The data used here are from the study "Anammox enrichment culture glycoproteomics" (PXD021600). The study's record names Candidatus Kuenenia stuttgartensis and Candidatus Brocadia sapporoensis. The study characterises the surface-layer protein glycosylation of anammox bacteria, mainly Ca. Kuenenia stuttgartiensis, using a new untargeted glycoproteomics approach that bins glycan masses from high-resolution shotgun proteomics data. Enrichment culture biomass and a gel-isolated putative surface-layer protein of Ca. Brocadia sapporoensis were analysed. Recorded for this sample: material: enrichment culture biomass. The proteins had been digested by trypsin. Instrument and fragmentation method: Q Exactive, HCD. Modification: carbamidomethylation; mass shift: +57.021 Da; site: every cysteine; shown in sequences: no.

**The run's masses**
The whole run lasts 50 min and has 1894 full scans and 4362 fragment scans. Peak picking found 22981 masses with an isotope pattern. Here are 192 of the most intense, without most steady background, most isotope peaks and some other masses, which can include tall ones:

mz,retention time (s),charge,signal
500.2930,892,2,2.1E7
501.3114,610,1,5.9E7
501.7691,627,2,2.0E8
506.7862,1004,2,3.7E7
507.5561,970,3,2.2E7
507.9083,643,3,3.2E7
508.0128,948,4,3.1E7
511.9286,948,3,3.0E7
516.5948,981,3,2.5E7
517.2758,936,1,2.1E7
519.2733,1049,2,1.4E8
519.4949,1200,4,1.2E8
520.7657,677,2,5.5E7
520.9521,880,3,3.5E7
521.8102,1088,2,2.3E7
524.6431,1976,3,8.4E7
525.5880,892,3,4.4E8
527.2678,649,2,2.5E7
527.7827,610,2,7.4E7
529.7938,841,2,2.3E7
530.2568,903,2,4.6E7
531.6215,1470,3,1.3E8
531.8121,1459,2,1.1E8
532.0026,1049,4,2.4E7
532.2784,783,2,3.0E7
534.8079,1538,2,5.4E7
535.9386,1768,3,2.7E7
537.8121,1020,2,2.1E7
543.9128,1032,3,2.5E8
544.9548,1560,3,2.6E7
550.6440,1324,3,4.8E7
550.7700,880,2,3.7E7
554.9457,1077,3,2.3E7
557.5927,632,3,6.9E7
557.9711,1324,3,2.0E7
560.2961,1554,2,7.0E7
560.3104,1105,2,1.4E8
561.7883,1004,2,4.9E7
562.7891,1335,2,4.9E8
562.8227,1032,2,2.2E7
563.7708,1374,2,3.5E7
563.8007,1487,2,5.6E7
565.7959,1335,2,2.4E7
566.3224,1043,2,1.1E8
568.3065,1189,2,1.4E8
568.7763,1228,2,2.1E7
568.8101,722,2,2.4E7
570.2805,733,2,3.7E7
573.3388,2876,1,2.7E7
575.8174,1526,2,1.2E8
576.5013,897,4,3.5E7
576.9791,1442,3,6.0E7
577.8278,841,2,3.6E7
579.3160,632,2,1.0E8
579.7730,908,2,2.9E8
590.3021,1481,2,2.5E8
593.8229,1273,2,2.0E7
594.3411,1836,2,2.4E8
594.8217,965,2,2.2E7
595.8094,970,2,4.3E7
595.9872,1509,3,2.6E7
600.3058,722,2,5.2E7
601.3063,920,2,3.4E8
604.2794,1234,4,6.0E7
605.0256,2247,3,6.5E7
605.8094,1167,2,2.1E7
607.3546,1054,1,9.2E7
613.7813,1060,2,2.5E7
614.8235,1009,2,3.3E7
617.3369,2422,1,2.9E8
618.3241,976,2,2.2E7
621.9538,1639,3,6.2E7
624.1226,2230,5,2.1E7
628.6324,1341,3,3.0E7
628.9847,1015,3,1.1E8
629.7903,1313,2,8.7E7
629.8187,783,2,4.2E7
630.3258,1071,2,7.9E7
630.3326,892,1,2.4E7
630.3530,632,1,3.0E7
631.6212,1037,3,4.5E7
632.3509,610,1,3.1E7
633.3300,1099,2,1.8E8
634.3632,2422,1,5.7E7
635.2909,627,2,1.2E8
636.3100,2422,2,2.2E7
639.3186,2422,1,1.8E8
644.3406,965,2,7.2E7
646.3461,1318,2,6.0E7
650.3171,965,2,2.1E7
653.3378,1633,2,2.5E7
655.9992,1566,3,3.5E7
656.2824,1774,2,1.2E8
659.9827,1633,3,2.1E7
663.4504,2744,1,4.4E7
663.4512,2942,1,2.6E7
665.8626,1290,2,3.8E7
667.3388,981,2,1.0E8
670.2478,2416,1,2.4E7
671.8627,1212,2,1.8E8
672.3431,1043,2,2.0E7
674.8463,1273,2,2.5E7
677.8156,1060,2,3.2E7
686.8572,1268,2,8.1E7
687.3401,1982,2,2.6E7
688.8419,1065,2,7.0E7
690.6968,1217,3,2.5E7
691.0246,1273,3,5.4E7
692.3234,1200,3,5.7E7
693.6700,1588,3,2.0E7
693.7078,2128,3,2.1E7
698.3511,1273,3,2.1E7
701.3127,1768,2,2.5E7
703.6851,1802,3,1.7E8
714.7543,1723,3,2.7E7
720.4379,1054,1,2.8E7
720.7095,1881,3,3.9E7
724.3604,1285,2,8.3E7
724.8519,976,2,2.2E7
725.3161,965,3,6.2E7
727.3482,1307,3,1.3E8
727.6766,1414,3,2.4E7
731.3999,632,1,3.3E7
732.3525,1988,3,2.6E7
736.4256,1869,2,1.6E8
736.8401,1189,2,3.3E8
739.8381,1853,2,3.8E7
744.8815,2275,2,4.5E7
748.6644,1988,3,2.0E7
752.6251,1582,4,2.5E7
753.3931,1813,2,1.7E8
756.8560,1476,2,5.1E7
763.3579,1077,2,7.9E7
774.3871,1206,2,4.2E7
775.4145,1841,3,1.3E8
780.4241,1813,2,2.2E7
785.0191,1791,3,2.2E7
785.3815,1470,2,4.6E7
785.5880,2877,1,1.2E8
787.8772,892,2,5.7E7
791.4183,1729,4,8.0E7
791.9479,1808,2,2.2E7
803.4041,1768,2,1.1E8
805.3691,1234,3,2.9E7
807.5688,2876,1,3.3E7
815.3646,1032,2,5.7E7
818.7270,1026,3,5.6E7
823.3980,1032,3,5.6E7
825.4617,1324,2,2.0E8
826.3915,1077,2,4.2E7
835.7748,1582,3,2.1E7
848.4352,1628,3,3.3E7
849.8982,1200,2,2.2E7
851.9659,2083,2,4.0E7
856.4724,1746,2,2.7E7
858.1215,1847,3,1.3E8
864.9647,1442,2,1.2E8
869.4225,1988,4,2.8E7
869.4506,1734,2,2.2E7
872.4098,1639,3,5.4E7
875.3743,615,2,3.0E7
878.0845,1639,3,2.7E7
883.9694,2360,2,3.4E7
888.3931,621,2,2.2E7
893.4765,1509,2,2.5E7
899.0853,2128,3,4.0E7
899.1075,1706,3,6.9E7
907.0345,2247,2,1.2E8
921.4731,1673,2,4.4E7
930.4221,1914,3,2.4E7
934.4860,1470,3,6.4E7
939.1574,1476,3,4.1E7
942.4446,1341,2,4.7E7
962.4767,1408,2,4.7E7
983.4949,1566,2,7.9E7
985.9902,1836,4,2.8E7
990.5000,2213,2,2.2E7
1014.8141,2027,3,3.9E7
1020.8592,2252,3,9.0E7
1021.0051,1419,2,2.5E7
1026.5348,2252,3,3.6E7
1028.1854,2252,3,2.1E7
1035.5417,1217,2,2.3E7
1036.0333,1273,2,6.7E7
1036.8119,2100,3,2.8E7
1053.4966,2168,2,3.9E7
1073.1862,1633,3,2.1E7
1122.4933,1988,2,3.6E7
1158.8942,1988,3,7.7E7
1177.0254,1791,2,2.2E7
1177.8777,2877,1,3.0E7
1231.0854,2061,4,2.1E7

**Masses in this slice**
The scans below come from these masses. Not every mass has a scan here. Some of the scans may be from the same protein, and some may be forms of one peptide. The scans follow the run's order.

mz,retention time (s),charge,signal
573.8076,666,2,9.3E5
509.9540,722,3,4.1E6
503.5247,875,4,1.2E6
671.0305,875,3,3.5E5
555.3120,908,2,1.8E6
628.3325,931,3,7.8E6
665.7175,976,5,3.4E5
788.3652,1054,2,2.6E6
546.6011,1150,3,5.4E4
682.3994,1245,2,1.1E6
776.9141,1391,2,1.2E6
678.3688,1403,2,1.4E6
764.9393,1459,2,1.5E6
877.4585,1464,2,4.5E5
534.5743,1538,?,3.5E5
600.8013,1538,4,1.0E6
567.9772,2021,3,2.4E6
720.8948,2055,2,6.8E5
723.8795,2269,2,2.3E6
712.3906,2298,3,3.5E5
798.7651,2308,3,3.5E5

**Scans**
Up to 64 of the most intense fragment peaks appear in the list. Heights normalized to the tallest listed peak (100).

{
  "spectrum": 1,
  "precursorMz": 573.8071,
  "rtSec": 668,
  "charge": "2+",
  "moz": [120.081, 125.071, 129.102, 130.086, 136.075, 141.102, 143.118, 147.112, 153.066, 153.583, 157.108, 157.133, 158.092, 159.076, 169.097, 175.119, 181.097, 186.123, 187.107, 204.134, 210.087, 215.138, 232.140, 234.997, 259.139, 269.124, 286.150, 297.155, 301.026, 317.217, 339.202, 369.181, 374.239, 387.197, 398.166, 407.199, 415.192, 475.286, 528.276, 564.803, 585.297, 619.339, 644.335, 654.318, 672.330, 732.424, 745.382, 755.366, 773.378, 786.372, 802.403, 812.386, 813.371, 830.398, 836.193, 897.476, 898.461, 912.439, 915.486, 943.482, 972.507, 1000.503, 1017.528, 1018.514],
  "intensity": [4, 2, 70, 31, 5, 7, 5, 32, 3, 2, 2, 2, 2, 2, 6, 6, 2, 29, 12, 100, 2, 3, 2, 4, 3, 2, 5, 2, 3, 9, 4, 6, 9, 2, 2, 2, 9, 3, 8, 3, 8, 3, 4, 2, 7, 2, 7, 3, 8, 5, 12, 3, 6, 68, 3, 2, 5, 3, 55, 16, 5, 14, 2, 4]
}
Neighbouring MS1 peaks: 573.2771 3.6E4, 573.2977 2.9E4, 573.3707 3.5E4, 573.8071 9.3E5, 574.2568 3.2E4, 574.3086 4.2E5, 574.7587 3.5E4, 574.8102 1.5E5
Ions assigned:
y2: 204.134
y1-H2O: 129.102
b8: 830.398
a9: 915.486
y1: 147.112
y1-NH3: 130.086
y2-H2O: 186.123
b9: 943.482
b10: 1000.503
y2-NH3: 187.107
a8: 802.403
y4: 374.239
b3: 415.192
y3: 317.217
b5: 585.297
b4: 528.276
b7: 773.378
b6: 672.330
a7: 745.382
b8-NH3: 813.371
b2: 286.150
a10: 972.507
a6: 644.335
y5: 475.286
y7: 619.339
b7-H2O: 755.366
p-H2O++: 564.803
b8-H2O: 812.386
b2-NH3: 269.124
b6-H2O: 654.318
internal-TG: 159.076
b3-NH3: 398.166
y8: 732.424
Possible identities:
1. REELGSTGIGK	99%
Protein: PTS EIIA type-2 domain-containing protein (ptsN_3, A0A2C9CFF5, Kuenenia stuttgartiensis)

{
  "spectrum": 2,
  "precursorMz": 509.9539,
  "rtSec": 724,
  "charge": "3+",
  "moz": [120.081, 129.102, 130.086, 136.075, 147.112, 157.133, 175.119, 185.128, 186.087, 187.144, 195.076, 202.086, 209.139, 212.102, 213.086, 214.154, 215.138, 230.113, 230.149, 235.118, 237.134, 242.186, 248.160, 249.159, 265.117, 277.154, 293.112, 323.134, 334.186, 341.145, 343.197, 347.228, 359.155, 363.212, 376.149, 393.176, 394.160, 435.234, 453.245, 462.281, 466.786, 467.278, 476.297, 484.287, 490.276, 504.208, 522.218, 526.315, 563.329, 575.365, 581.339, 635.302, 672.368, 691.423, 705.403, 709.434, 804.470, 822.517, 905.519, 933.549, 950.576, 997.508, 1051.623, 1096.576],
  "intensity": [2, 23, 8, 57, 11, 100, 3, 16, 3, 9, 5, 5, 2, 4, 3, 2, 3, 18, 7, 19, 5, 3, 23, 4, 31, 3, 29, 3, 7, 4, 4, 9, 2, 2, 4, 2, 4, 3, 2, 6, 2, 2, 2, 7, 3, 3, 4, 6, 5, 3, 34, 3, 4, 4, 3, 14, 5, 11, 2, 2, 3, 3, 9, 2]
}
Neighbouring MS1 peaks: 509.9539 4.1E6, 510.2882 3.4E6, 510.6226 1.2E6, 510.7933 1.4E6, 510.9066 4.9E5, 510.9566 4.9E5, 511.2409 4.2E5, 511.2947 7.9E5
Ions assigned:
a2: 157.133
imm. Y: 136.075
y5: 581.339
internal-YE-CO: 265.117
internal-YE: 293.112
y1-H2O: 129.102
y2: 248.160
internal-PH: 235.118
internal-TQ: 230.113
b2: 185.128
y6: 709.434
y7: 822.517
y1: 147.112
y3: 347.228
y9: 1051.623
y1-NH3: 130.086
internal-PHV: 334.186
y4: 484.287
y2-H2O: 230.149
internal-KPHV: 462.281
y9++: 526.315
y5-H2O: 563.329
internal-HV: 237.134
internal-ETQ-H2O: 341.145
internal-YET: 394.160
internal-IY-CO: 249.159
internal-YET-H2O: 376.149
y11++: 672.368
internal-YETQ: 522.218
internal-TQ-H2O: 212.102
internal-TQI: 343.197
y6-H2O: 691.423
internal-PHVT: 435.234
y8: 950.576
internal-IK: 242.186
internal-IY: 277.154
internal-HV-CO: 209.139
internal-ETQ: 359.155
internal-KPH: 363.212
y8-NH3: 933.549
y8-H2O++: 466.786
internal-IKPH: 476.297
y8-NH3++: 467.278
Possible identities:
1. AIYETQIKPHVTK	99%
Protein: Ketol-acid reductoisomerase (NADP(+)) (ilvC, Q1PW68, Kuenenia stuttgartiensis)

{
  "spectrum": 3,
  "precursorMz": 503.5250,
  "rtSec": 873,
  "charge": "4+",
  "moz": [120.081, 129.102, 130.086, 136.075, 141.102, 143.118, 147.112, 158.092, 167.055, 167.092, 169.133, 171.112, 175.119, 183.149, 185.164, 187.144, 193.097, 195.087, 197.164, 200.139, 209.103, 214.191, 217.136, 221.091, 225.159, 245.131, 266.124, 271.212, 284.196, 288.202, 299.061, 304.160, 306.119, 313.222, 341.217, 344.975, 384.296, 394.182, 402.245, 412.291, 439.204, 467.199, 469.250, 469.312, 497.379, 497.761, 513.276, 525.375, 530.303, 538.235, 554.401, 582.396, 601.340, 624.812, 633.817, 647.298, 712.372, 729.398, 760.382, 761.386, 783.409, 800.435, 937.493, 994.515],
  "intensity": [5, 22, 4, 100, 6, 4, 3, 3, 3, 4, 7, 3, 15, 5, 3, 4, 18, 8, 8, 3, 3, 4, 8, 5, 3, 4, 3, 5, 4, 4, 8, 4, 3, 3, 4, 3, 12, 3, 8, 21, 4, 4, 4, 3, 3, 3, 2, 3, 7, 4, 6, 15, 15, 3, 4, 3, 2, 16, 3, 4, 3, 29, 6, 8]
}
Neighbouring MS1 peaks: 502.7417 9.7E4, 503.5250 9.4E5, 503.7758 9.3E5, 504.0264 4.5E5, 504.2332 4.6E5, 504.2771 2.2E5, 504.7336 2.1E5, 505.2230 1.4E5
Ions assigned:
imm. Y: 136.075
y7: 800.435
b4: 412.291
internal-GY-CO: 193.097
y6: 729.398
y1: 175.119
y5: 601.340
b6: 582.396
a4: 384.296
y9: 994.515
internal-GH: 195.087
y3: 402.245
y4: 530.303
y8: 937.493
a6: 554.401
internal-GY: 221.091
y12++: 633.817
y8++: 469.250
internal-GH-CO: 167.092
a2: 214.191
internal-AVIG: 341.217
internal-IAV: 284.196
y2: 288.202
internal-AV-CO: 143.118
b5: 525.375
internal-HA: 209.103
internal-AV: 171.112
y1-NH3: 158.092
y12-H2O++: 624.812
y9++: 497.761
internal-GHA: 266.124
a5: 497.379
b2-NH3: 225.159
internal-QGHA: 394.182
b3: 313.222
y7-NH3: 783.409
y6-NH3: 712.372
y4-NH3: 513.276
Possible identities:
1. KIAVIGYGSQGHAQAQNLR	99%
Protein: Ketol-acid reductoisomerase (NADP(+)) (ilvC, Q1PW68, Kuenenia stuttgartiensis)

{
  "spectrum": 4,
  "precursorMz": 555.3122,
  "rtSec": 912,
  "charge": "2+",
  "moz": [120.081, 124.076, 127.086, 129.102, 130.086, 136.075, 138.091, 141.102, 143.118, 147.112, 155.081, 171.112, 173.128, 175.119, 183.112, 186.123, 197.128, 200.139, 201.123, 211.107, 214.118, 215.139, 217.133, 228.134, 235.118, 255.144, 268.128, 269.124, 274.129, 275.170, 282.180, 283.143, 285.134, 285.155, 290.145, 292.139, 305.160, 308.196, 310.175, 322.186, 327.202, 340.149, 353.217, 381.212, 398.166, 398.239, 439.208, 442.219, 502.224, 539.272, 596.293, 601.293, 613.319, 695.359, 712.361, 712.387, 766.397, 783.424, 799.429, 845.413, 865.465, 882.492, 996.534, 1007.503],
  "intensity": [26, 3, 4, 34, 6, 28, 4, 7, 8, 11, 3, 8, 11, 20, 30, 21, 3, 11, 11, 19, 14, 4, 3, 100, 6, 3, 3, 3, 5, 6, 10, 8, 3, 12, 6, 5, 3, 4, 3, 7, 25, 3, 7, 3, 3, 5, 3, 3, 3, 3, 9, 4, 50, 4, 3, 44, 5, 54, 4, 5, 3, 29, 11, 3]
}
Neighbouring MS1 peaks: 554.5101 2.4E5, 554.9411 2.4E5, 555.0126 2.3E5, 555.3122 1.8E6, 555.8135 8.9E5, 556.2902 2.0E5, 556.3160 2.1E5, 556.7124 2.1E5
Ions assigned:
b2: 228.134
y7: 783.424
y5: 613.319
y6: 712.387
y8: 882.492
imm. F: 120.081
b3: 327.202
internal-NV-CO: 186.123
y1: 175.119
b2-NH3: 211.107
internal-NV: 214.118
internal-NVA: 285.155
a2: 200.139
y9: 996.534
y5-NH3: 596.293
internal-VA: 171.112
internal-VA-CO: 143.118
y2: 322.186
internal-PH: 235.118
internal-GPH: 292.139
b4: 398.239
y7-NH3: 766.397
y6-NH3: 695.359
internal-GP-CO: 127.086
internal-GP: 155.081
b4-NH3: 381.212
y3-NH3: 442.219
internal-HF: 285.134
y4-NH3: 539.272
b3-NH3: 310.175
internal-GPHF: 439.208
y2-NH3: 305.160
y8-NH3: 865.465
Possible identities:
1. INVAVGPHFR	99%
Protein: Hemerythrin-like domain-containing protein (KsCSTR_01370, Q1PV08, Kuenenia stuttgartiensis)

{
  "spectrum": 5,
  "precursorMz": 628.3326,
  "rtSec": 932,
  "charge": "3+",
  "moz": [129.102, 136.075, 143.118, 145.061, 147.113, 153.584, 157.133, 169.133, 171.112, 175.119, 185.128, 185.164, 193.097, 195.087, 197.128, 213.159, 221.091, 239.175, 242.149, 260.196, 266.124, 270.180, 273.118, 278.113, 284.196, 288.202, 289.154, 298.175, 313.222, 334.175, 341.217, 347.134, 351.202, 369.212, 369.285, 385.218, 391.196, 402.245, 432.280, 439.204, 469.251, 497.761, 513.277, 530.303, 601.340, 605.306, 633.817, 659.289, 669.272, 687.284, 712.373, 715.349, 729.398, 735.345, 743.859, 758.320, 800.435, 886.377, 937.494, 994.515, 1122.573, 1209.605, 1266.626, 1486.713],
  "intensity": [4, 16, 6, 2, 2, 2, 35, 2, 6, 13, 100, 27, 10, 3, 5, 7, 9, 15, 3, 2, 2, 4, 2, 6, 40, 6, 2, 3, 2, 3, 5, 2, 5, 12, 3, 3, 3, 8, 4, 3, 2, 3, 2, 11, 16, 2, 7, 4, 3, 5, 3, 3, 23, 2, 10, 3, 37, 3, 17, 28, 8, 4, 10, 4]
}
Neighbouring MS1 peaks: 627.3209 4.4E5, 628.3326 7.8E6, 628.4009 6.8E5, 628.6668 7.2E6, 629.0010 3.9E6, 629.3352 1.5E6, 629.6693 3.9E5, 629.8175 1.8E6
Against scan 3, the neutral mass is about 128.09 Da lighter. The peaks in common include that scan's y5, y6, y7, y8, y8++, y9, y9++ and y12++. Moved by the same mass: scan 3's b3 to 185.128 (b2 here), b4 to 284.196 (b3 here).
Ions assigned:
b2: 185.128
b3: 284.196
y7: 800.435
a2: 157.133
y9: 994.515
internal-VI-CO: 185.164
y6: 729.398
y8: 937.494
y5: 601.340
imm. Y: 136.075
y1: 175.119
y4: 530.303
internal-GY-CO: 193.097
y12: 1266.626
y14++: 743.859
internal-GY: 221.091
y3: 402.245
y10: 1122.573
y12++: 633.817
internal-VI: 213.159
internal-GYG: 278.113
internal-AV: 171.112
internal-AV-CO: 143.118
y2: 288.202
internal-AVIG: 341.217
y11: 1209.605
internal-VIG: 270.180
y14: 1486.713
y9++: 497.761
internal-GH: 195.087
y13++: 715.349
internal-IGYG: 391.196
internal-IGY: 334.175
y3-NH3: 385.218
y6-NH3: 712.373
internal-GS: 145.061
internal-GHA: 266.124
internal-GSQ: 273.118
y14-NH3++: 735.345
y8++: 469.251
y11++: 605.306
y4-NH3: 513.277
Possible identities:
1. IAVIGYGSQGHAQAQNLR	99%
Protein: Ketol-acid reductoisomerase (NADP(+)) (ilvC, Q1PW68, Kuenenia stuttgartiensis)

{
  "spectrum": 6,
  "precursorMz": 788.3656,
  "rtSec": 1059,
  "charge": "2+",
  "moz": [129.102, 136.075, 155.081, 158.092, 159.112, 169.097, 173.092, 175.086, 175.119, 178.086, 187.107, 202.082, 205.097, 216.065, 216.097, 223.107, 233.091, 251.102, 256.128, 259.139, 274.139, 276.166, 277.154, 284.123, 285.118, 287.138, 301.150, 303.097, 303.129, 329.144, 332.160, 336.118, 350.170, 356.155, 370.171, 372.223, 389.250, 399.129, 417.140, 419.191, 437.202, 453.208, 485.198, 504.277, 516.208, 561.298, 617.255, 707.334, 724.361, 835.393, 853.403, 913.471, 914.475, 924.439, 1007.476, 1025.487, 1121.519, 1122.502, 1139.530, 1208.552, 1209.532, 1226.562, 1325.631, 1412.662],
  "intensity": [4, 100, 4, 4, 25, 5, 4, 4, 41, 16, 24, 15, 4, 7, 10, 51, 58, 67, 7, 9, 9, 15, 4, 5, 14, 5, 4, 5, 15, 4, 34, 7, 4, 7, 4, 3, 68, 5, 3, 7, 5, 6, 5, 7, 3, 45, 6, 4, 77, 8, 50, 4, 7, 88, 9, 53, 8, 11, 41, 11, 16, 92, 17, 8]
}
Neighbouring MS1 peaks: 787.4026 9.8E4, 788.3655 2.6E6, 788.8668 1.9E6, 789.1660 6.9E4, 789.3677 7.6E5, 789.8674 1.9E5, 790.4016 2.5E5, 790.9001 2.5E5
Ions assigned:
imm. Y: 136.075
y11: 1226.562
y8: 924.439
y6: 724.361
y3: 389.250
b2: 251.102
b2-H2O: 233.091
y9: 1025.487
a2: 223.107
y7: 853.403
y5: 561.298
y10: 1139.530
y1: 175.119
b3-H2O: 332.160
internal-SV-CO: 159.112
internal-SV: 187.107
y12: 1325.631
y11-NH3: 1209.532
internal-SNT: 303.129
y2: 276.166
internal-SN: 202.082
internal-SNT-H2O: 285.118
y11-H2O: 1208.552
y10-NH3: 1122.502
internal-NT: 216.097
y2-NH3: 259.139
internal-SVS: 274.139
y9-H2O: 1007.476
y7-H2O: 835.393
y13: 1412.662
y10-H2O: 1121.519
y4: 504.277
internal-SVS-H2O: 256.128
b4-H2O: 419.191
internal-YGD: 336.118
internal-SV-H2O: 169.097
b4: 437.202
internal-TA-H2O: 155.081
internal-VSN: 301.150
y6-NH3: 707.334
b3: 350.170
y1-NH3: 158.092
internal-TA: 173.092
y3-NH3: 372.223
Possible identities:
1. YSVSNTAEYGDLTR	99%
Protein: Ketol-acid reductoisomerase (NADP(+)) (ilvC, Q1PW68, Kuenenia stuttgartiensis)

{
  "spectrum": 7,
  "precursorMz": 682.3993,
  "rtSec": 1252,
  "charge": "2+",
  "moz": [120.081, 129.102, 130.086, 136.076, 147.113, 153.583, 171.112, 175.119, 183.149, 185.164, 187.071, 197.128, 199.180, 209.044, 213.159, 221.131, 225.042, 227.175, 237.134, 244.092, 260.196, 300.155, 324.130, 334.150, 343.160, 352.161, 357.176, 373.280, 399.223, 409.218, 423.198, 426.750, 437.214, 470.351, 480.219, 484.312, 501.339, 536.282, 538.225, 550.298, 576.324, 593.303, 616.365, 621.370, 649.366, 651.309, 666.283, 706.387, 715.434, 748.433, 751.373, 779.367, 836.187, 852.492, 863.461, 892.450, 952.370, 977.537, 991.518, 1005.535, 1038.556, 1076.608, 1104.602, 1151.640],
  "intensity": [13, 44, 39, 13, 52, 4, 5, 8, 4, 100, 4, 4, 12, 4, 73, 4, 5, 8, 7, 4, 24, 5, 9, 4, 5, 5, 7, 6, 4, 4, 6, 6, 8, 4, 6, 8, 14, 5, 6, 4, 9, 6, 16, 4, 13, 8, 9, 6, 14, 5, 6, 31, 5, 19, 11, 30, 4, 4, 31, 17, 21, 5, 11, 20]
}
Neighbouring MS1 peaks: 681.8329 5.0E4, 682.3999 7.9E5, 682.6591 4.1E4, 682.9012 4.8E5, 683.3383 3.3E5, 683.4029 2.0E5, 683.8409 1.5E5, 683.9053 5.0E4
Ions assigned:
a2: 185.164
b2: 213.159
y1: 147.113
y1-H2O: 129.102
y1-NH3: 130.086
b9: 991.518
y2: 260.196
y9: 1038.556
y10: 1151.640
y7: 852.492
y5: 616.365
y4: 501.339
y6: 715.434
b6: 649.366
internal-LL-CO: 199.180
b8: 863.461
b10: 1104.602
internal-GEH: 324.130
y10++: 576.324
internal-LL: 227.175
internal-LGEH: 437.214
y4-NH3: 484.312
internal-DQL: 357.176
internal-HV: 237.134
y7++: 426.750
internal-GEHV: 423.198
internal-HVDQ: 480.219
y3: 373.280
internal-LG: 171.112
b7: 748.433
a10: 1076.608
internal-VDQ: 343.160
internal-HVD: 352.161
internal-LGE: 300.155
a6: 621.370
internal-DQ: 244.092
internal-GE: 187.071
Possible identities:
1. VLLGEHVDQLIK	99%
Protein: Hemerythrin-like domain-containing protein (KsCSTR_01370, Q1PV08, Kuenenia stuttgartiensis)

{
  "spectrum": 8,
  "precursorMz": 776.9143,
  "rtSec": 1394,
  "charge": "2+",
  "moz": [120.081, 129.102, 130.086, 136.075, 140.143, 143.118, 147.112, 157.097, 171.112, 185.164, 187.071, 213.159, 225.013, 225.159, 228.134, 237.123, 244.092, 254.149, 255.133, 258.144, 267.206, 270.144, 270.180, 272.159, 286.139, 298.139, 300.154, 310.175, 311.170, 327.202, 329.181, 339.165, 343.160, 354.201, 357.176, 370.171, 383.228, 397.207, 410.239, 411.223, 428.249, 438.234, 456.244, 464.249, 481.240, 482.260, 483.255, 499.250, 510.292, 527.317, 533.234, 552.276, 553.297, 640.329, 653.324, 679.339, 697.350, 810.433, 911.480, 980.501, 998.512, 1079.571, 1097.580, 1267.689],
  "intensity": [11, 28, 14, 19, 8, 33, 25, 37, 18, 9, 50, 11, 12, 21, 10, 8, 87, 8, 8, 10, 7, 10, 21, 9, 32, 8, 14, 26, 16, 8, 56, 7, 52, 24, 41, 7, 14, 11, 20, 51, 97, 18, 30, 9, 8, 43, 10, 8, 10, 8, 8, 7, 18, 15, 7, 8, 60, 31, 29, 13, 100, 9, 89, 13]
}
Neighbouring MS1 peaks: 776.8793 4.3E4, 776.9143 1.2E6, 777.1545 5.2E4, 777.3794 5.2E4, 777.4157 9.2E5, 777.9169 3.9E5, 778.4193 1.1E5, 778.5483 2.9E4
Ions assigned:
y10: 998.512
a5: 428.249
y11: 1097.580
internal-GEG: 244.092
y7: 697.350
internal-IGSA: 329.181
b4: 343.160
y3: 411.223
internal-GE: 187.071
y4: 482.260
internal-GEGI: 357.176
b2: 157.097
internal-GI-CO: 143.118
b3: 286.139
y8: 810.433
b5: 456.244
y9: 911.480
a2: 129.102
y2: 310.175
y1: 147.112
internal-GIV: 270.180
imm. Y: 136.075
internal-GI: 171.112
b5-H2O: 438.234
y5: 553.297
y6: 640.329
internal-EGI: 300.154
y1-NH3: 130.086
y10-H2O: 980.501
y13: 1267.689
y8-NH3++: 397.207
internal-IV: 213.159
a3: 258.144
internal-IV-CO: 185.164
y4-H2O: 464.249
internal-TIG: 272.159
y11-H2O: 1079.571
internal-TIG-H2O: 254.149
y7-H2O: 679.339
Possible identities:
1. VGEGIVSTIGSAATYK	99%
Protein: Flotillin-like protein FloA (floA, Q1PX89, Kuenenia stuttgartiensis)

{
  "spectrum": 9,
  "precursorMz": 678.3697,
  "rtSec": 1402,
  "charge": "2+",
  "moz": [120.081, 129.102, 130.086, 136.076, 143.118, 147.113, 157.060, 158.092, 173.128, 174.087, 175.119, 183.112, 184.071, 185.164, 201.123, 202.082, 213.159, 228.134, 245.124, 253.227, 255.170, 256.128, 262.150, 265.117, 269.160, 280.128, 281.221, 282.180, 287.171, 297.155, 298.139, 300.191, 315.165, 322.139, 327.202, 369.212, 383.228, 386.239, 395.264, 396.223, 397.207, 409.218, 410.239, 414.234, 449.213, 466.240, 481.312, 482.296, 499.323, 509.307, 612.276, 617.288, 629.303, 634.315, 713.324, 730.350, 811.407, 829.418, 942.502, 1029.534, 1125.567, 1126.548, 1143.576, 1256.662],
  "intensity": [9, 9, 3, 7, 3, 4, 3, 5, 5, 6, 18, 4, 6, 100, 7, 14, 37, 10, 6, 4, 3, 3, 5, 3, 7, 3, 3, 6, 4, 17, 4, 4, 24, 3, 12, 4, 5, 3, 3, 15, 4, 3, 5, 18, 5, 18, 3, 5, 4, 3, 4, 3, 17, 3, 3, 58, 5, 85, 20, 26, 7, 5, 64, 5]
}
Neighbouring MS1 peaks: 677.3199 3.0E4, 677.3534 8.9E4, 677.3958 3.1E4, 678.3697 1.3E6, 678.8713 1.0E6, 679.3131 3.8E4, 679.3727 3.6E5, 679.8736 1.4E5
Ions assigned:
a2: 185.164
y7: 829.418
y10: 1143.576
y6: 730.350
b2: 213.159
y9: 1029.534
internal-INS: 315.165
y8: 942.502
y4: 466.240
y1: 175.119
b4: 414.234
y5: 629.303
internal-INS-H2O: 297.155
b4-H2O: 396.223
internal-NS: 202.082
b3: 327.202
internal-IN: 228.134
imm. F: 120.081
imm. Y: 136.076
y10-H2O: 1125.567
internal-SL: 201.123
internal-SLV-H2O: 282.180
internal-NS-H2O: 184.071
y2-NH3: 245.124
internal-NS-CO: 174.087
y10-NH3: 1126.548
internal-SL-CO: 173.128
y2: 262.150
y1-NH3: 158.092
y7-H2O: 811.407
y11: 1256.662
y4-NH3: 449.213
internal-SLV: 300.191
y5-NH3: 612.276
b4-NH3: 397.207
internal-SL-H2O: 183.112
y6-NH3: 713.324
y3: 409.218
internal-TY: 265.117
b5-H2O: 509.307
a4: 386.239
internal-TYG: 322.139
Possible identities:
1. VINSLVTYGFSR	99%
Protein: LytR/CpsA/Psr regulator C-terminal domain-containing protein (KsCSTR_42580, Q1PXC6, Kuenenia stuttgartiensis)

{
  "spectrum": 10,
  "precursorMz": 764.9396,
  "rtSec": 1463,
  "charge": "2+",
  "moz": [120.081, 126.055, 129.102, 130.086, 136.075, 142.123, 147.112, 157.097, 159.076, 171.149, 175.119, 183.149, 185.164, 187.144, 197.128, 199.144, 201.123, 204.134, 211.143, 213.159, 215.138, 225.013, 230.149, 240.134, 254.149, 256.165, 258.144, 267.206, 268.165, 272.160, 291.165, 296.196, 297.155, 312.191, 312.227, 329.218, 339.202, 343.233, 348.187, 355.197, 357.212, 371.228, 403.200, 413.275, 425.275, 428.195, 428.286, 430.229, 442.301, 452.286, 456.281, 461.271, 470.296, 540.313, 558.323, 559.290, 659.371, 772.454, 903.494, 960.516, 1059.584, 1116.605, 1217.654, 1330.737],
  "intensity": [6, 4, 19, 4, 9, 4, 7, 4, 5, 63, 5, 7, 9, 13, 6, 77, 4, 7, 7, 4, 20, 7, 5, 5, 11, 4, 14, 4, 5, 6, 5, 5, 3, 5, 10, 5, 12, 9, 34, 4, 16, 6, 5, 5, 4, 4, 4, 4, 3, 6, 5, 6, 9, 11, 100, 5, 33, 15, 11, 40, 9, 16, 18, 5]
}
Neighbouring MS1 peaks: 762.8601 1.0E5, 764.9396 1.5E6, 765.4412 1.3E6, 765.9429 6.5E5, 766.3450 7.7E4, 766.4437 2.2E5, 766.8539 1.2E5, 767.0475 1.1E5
Ions assigned:
y6: 558.323
b2: 199.144
a2: 171.149
y10: 960.516
y4: 348.187
y7: 659.371
internal-IT: 215.138
y1-H2O: 129.102
y13: 1217.654
y12: 1116.605
y8: 772.454
internal-TGV: 258.144
internal-IT-CO: 187.144
y6-H2O: 540.313
y9: 903.494
internal-ITG-H2O: 254.149
b3: 312.227
b5: 470.296
internal-VI-CO: 185.164
y11: 1059.584
y2: 204.134
y1: 147.112
internal-PI-CO: 183.149
internal-PI: 211.143
internal-VITG: 371.228
y5: 461.271
internal-IT-H2O: 197.128
b5-H2O: 452.286
internal-ITG: 272.160
y14: 1330.737
internal-TG: 159.076
y3: 291.165
internal-TGV-H2O: 240.134
internal-PIG: 268.165
internal-GMIT: 403.200
b4: 413.275
internal-ITP: 312.191
internal-ITPI: 425.275
internal-VI: 213.159
internal-PIGS: 355.197
y1-NH3: 130.086
internal-GV: 157.097
a5: 442.301
Possible identities:
1. VVITGVGMITPIGSGK	99%
Protein: 3-oxoacyl-[acyl-carrier-protein] synthase 2 (fabF, Q1Q2X4, Kuenenia stuttgartiensis)

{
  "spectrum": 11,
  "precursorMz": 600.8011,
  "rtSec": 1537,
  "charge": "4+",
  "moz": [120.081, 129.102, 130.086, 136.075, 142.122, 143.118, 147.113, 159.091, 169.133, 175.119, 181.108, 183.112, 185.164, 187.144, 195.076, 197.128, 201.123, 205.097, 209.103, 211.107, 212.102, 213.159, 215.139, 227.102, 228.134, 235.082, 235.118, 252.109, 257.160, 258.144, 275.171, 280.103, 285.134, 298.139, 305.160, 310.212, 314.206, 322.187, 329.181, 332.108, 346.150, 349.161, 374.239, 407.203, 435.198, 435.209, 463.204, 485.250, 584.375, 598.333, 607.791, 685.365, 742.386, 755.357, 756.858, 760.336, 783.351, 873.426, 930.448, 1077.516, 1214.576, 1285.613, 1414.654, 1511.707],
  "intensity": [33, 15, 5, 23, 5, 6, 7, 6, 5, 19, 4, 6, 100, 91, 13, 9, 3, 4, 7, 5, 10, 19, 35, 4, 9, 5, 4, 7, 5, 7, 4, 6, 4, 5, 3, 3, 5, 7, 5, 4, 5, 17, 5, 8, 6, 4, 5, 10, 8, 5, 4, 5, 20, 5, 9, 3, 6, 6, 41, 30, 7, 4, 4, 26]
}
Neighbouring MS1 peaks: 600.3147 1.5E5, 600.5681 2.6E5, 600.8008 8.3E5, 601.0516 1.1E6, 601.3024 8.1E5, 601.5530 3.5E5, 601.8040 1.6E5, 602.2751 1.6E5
Ions assigned:
a2: 185.164
internal-IT-CO: 187.144
y8: 930.448
internal-IT: 215.139
imm. F: 120.081
y9: 1077.516
y13: 1511.707
imm. Y: 136.075
y6: 742.386
y1: 175.119
b2: 213.159
internal-PNH: 349.161
y3: 485.250
internal-NP: 212.102
internal-LN: 228.134
internal-IT-H2O: 197.128
y10: 1214.576
internal-NH: 252.109
internal-GSI: 258.144
internal-AH: 209.103
y2: 322.187
internal-SI-H2O: 183.112
y7: 873.426
internal-HPEA: 435.198
internal-NPNH: 463.204
y5: 685.365
b3: 314.206
internal-PEA: 298.139
y4: 598.333
internal-TLN: 329.181
internal-PE: 227.102
internal-HP: 235.118
y11: 1285.613
y10++: 607.791
internal-AH-CO: 181.108
y12: 1414.654
internal-HF: 285.134
internal-FG: 205.097
y2-NH3: 305.160
internal-SI: 201.123
Possible identities:
1. VITLNPNHPEAHFGMGSIYFR	99%
Protein: Exported protein (KsCSTR_03850, Q1PXV0, Kuenenia stuttgartiensis)

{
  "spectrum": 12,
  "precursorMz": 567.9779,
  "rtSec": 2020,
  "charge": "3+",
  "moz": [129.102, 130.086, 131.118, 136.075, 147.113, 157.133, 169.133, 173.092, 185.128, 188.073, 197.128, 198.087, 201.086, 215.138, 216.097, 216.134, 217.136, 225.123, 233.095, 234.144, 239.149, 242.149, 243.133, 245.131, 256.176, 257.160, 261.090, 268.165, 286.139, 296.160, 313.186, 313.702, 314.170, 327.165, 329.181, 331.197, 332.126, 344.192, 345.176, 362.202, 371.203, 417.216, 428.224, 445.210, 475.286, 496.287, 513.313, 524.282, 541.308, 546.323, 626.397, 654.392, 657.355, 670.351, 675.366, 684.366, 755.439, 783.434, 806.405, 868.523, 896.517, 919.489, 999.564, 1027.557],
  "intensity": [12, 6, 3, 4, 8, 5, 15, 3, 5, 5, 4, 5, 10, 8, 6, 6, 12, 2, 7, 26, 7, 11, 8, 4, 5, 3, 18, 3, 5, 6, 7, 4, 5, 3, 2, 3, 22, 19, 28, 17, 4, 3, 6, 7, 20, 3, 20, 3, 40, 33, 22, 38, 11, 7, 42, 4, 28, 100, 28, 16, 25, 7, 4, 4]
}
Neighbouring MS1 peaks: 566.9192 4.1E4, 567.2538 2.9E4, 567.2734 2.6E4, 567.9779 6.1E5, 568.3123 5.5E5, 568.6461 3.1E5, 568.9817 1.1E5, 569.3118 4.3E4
Ions assigned:
b7: 783.434
y6: 675.366
b5: 541.308
b6: 654.392
y5: 546.323
a7: 755.439
y3-NH3: 345.176
y7: 806.405
y2: 234.144
b8: 896.517
a6: 626.397
internal-MEA: 332.126
a5: 513.313
y4: 475.286
y3-H2O: 344.192
internal-ME: 261.090
y3: 362.202
a8: 868.523
y1-H2O: 129.102
internal-LM-CO: 217.136
y6-H2O: 657.355
internal-LQ: 242.149
internal-EA: 201.086
internal-LE-CO: 215.138
internal-LE: 243.133
y1: 147.113
internal-ME-CO: 233.095
internal-ALQ: 313.186
b2-NH3: 239.149
y8: 919.489
internal-LMEA: 445.210
b4: 428.224
y1-NH3: 130.086
internal-QS: 216.097
y2-H2O: 216.134
internal-EAL-H2O: 296.160
internal-QS-H2O: 198.087
internal-AL: 185.128
internal-AL-CO: 157.133
internal-DGL: 286.139
b2: 256.176
internal-EAL: 314.170
internal-LM: 245.131
b9: 1027.557
b3: 371.203
a9: 999.564
b5-NH3: 524.282
y3-NH3++: 173.092
internal-LE-H2O: 225.123
y6-H2O++: 329.181
Possible identities:
1. VRDGLLELMEALQSK	99%
Protein: Hemerythrin-like domain-containing protein (KsCSTR_01370, Q1PV08, Kuenenia stuttgartiensis)

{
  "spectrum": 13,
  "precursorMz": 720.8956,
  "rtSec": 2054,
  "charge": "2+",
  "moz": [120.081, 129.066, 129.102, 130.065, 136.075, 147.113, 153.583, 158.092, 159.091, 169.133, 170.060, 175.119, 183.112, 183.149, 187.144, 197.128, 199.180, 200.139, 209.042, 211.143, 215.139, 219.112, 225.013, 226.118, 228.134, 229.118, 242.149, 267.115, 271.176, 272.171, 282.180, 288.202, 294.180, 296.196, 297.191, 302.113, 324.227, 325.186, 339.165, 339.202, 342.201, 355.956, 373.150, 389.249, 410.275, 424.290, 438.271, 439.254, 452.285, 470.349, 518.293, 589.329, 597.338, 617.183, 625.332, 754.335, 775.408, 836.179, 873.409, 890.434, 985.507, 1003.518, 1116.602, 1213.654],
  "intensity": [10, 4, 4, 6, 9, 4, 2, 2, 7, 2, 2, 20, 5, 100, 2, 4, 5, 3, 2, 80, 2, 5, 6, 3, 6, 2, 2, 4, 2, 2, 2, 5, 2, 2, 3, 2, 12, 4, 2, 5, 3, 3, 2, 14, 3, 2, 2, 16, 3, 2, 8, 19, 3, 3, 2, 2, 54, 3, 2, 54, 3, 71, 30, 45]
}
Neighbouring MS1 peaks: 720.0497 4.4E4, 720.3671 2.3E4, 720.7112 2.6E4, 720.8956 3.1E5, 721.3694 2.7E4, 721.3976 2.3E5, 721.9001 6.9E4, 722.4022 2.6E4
Ions assigned:
internal-PL-CO: 183.149
internal-PL: 211.143
y8: 1003.518
y7: 890.434
y6: 775.408
y10: 1213.654
y9: 1116.602
y1: 175.119
y5: 589.329
internal-PLLD: 439.254
y3: 389.249
internal-PLL: 324.227
y4: 518.293
imm. W: 159.091
b3: 228.134
y2: 288.202
b2: 129.066
internal-VP: 197.128
b4: 325.186
a4: 297.191
y8-H2O: 985.507
a5: 410.275
a3: 200.139
internal-LLD: 342.201
y2-NH3: 271.176
internal-VP-CO: 169.133
internal-LD: 229.118
internal-TI: 215.139
y7-NH3: 873.409
internal-PLLDW: 625.332
y1-NH3: 158.092
internal-TI-CO: 187.144
internal-DWA: 373.150
internal-DW: 302.113
b5: 438.271
Possible identities:
1. AGVPLLDWAETIR	99%
Protein: Hemerythrin-like domain-containing protein (KsCSTR_01370, Q1PV08, Kuenenia stuttgartiensis)

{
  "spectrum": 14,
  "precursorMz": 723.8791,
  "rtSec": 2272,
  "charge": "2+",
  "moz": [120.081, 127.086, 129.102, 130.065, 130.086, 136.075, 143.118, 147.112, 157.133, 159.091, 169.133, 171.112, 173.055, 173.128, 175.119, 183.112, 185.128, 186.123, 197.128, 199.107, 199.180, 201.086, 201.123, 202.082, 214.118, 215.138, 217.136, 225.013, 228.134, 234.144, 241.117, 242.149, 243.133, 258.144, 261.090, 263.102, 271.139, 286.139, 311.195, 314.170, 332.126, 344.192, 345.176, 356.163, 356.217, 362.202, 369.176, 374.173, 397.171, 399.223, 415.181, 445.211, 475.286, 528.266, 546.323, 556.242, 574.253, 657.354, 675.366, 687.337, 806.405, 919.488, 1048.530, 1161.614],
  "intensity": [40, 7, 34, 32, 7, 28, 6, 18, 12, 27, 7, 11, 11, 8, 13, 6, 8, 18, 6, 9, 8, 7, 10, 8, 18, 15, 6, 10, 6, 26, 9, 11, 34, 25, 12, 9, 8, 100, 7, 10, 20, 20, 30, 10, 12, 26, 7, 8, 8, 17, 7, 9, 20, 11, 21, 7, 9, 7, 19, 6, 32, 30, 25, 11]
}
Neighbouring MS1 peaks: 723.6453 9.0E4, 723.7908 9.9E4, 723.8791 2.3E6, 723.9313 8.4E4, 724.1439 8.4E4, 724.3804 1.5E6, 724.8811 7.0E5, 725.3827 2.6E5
Relative to scan 12, the neutral mass is about 255.17 Da lighter. The peaks in common include that scan's y1, y2, y3, y4, y5, y6, y7 and y8. Shifted by that mass: that scan's b4 to 173.055 (b2 here), b5 to 286.139 (b3 here), b6 to 399.223 (b4 here), b7 to 528.266 (b5 here).
Ions assigned:
b3: 286.139
y1-H2O: 129.102
internal-LE: 243.133
y7: 806.405
y3-NH3: 345.176
y8: 919.488
y3: 362.202
y2: 234.144
a3: 258.144
y9: 1048.530
y5: 546.323
internal-MEA: 332.126
y4: 475.286
y3-H2O: 344.192
y6: 675.366
y1: 147.112
b4: 399.223
internal-LE-CO: 215.138
internal-AL-CO: 157.133
internal-LLE: 356.217
internal-ME: 261.090
b5: 528.266
b2: 173.055
internal-GL: 171.112
internal-LQ: 242.149
y10: 1161.614
internal-ELM-H2O: 356.163
internal-EAL: 314.170
internal-LMEA: 445.211
internal-AL: 185.128
internal-ELM: 374.173
y1-NH3: 130.086
internal-EA: 201.086
y6-H2O: 657.354
internal-GL-CO: 143.118
Possible identities:
1. DGLLELMEALQSK	99%
Protein: Hemerythrin-like domain-containing protein (KsCSTR_01370, Q1PV08, Kuenenia stuttgartiensis)

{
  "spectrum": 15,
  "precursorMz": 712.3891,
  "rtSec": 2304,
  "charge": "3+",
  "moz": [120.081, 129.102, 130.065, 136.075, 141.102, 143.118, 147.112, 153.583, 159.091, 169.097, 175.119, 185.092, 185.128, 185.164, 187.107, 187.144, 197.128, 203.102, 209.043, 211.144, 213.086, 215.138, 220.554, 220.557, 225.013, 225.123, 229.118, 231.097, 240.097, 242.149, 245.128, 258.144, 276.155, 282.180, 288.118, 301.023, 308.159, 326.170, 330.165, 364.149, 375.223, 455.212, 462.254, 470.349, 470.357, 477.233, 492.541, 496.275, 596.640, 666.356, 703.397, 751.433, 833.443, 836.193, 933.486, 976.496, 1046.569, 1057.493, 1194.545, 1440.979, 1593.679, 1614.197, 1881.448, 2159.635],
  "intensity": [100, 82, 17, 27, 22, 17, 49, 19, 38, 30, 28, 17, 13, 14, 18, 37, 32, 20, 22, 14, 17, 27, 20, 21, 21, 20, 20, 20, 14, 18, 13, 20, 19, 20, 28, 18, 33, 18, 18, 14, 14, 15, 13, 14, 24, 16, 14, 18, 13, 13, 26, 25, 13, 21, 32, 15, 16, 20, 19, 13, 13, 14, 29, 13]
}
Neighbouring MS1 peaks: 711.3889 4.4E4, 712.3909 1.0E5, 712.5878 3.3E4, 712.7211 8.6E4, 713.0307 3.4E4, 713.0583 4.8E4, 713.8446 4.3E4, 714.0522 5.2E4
Ions assigned:
imm. F: 120.081
y1-H2O: 129.102
y1: 147.112
a2: 187.144
y8: 933.486
b2-H2O: 197.128
internal-SEA: 288.118
b2: 215.138
y6: 703.397
y2-H2O: 258.144
y2: 276.155
b3: 330.165
y9: 1046.569
b4: 477.233
b9: 976.496
y3: 375.223
internal-TDF: 364.149
y4: 462.254
Possible identities:
1. LTDFIVSEAIITEIQSVEK	99%
Protein: PTS EIIA type-2 domain-containing protein (ptsN_3, A0A2C9CFF5, Kuenenia stuttgartiensis)

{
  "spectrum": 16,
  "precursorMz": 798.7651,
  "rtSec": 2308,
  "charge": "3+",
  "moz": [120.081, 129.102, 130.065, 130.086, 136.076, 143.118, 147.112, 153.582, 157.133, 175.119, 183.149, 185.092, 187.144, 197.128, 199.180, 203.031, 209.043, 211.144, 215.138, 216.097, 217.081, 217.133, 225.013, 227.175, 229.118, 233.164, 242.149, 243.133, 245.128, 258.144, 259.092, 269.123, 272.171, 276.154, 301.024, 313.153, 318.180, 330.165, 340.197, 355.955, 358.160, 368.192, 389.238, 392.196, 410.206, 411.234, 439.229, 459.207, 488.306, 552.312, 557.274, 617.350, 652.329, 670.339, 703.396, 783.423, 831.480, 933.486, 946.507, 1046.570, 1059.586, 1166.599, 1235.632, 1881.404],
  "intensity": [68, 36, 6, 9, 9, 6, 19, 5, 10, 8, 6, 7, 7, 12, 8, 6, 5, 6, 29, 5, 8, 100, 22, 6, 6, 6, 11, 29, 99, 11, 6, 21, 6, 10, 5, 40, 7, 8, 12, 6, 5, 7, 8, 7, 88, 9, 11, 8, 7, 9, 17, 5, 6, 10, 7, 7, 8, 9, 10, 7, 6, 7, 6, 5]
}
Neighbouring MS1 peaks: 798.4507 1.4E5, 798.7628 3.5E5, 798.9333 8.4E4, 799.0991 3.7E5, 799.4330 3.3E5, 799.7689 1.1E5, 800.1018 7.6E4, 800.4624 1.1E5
Compared with scan 15, this peptide measures about 259.13 Da heavier. The peaks in common include scan 15's y1, y2, y6, y8 and y9. Moved by the same mass: scan 15's b9 to 1235.632 (b11 here).
Ions assigned:
imm. F: 120.081
y1-H2O: 129.102
y1: 147.112
y2-H2O: 258.144
y2: 276.154
y8: 933.486
y1-NH3: 130.086
y9: 1046.570
y6: 703.396
b11: 1235.632
Possible identities:
1. MKLTDFIVSEAIITEIQSVEK	90%
Protein: PTS EIIA type-2 domain-containing protein (ptsN_3, A0A2C9CFF5, Kuenenia stuttgartiensis)

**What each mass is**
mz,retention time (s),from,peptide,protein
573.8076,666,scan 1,REELGSTGIGK,PTS EIIA type-2 domain-containing protein (A0A2C9CFF5)
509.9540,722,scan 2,AIYETQIKPHVTK,ilvC
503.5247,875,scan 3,KIAVIGYGSQGHAQAQNLR,ilvC
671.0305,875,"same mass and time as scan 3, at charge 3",KIAVIGYGSQGHAQAQNLR,ilvC
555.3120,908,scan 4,INVAVGPHFR,Hemerythrin-like domain-containing protein (Q1PV08)
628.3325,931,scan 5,IAVIGYGSQGHAQAQNLR,ilvC
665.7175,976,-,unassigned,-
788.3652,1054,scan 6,YSVSNTAEYGDLTR,ilvC
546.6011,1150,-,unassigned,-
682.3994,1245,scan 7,VLLGEHVDQLIK,Hemerythrin-like domain-containing protein (Q1PV08)
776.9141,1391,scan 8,VGEGIVSTIGSAATYK,floA
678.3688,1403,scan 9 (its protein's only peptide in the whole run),VINSLVTYGFSR,LytR/CpsA/Psr regulator C-terminal domain-containing protein (Q1PXC6) (rests on one peptide)
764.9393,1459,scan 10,VVITGVGMITPIGSGK,fabF
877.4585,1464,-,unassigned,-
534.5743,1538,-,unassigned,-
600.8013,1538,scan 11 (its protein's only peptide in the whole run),VITLNPNHPEAHFGMGSIYFR,Exported protein (Q1PXV0) (rests on one peptide)
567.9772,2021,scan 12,VRDGLLELMEALQSK,Hemerythrin-like domain-containing protein (Q1PV08)
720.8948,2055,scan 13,AGVPLLDWAETIR,Hemerythrin-like domain-containing protein (Q1PV08)
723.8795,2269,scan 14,DGLLELMEALQSK,Hemerythrin-like domain-containing protein (Q1PV08)
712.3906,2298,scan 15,LTDFIVSEAIITEIQSVEK,PTS EIIA type-2 domain-containing protein (A0A2C9CFF5)
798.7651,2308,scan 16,MKLTDFIVSEAIITEIQSVEK,PTS EIIA type-2 domain-containing protein (A0A2C9CFF5)

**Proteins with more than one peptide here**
- Scans 1, 15 and 16: 3 peptides of PTS EIIA type-2 domain-containing protein (ptsN_3, A0A2C9CFF5, Kuenenia stuttgartiensis). These scans cover residues 1-21 and 53-63 of its 156 residues.
- Scans 2, 3, 5 and 6: 4 peptides of Ketol-acid reductoisomerase (NADP(+)) (ilvC, Q1PW68, Kuenenia stuttgartiensis). These scans cover residues 19-37, 88-100 and 249-262 of its 334 residues.
- Scans 4, 7, 12, 13 and 14: 5 peptides of Hemerythrin-like domain-containing protein (KsCSTR_01370, Q1PV08, Kuenenia stuttgartiensis). These scans cover residues 17-31, 43-52, 64-75 and 146-158 of its 160 residues.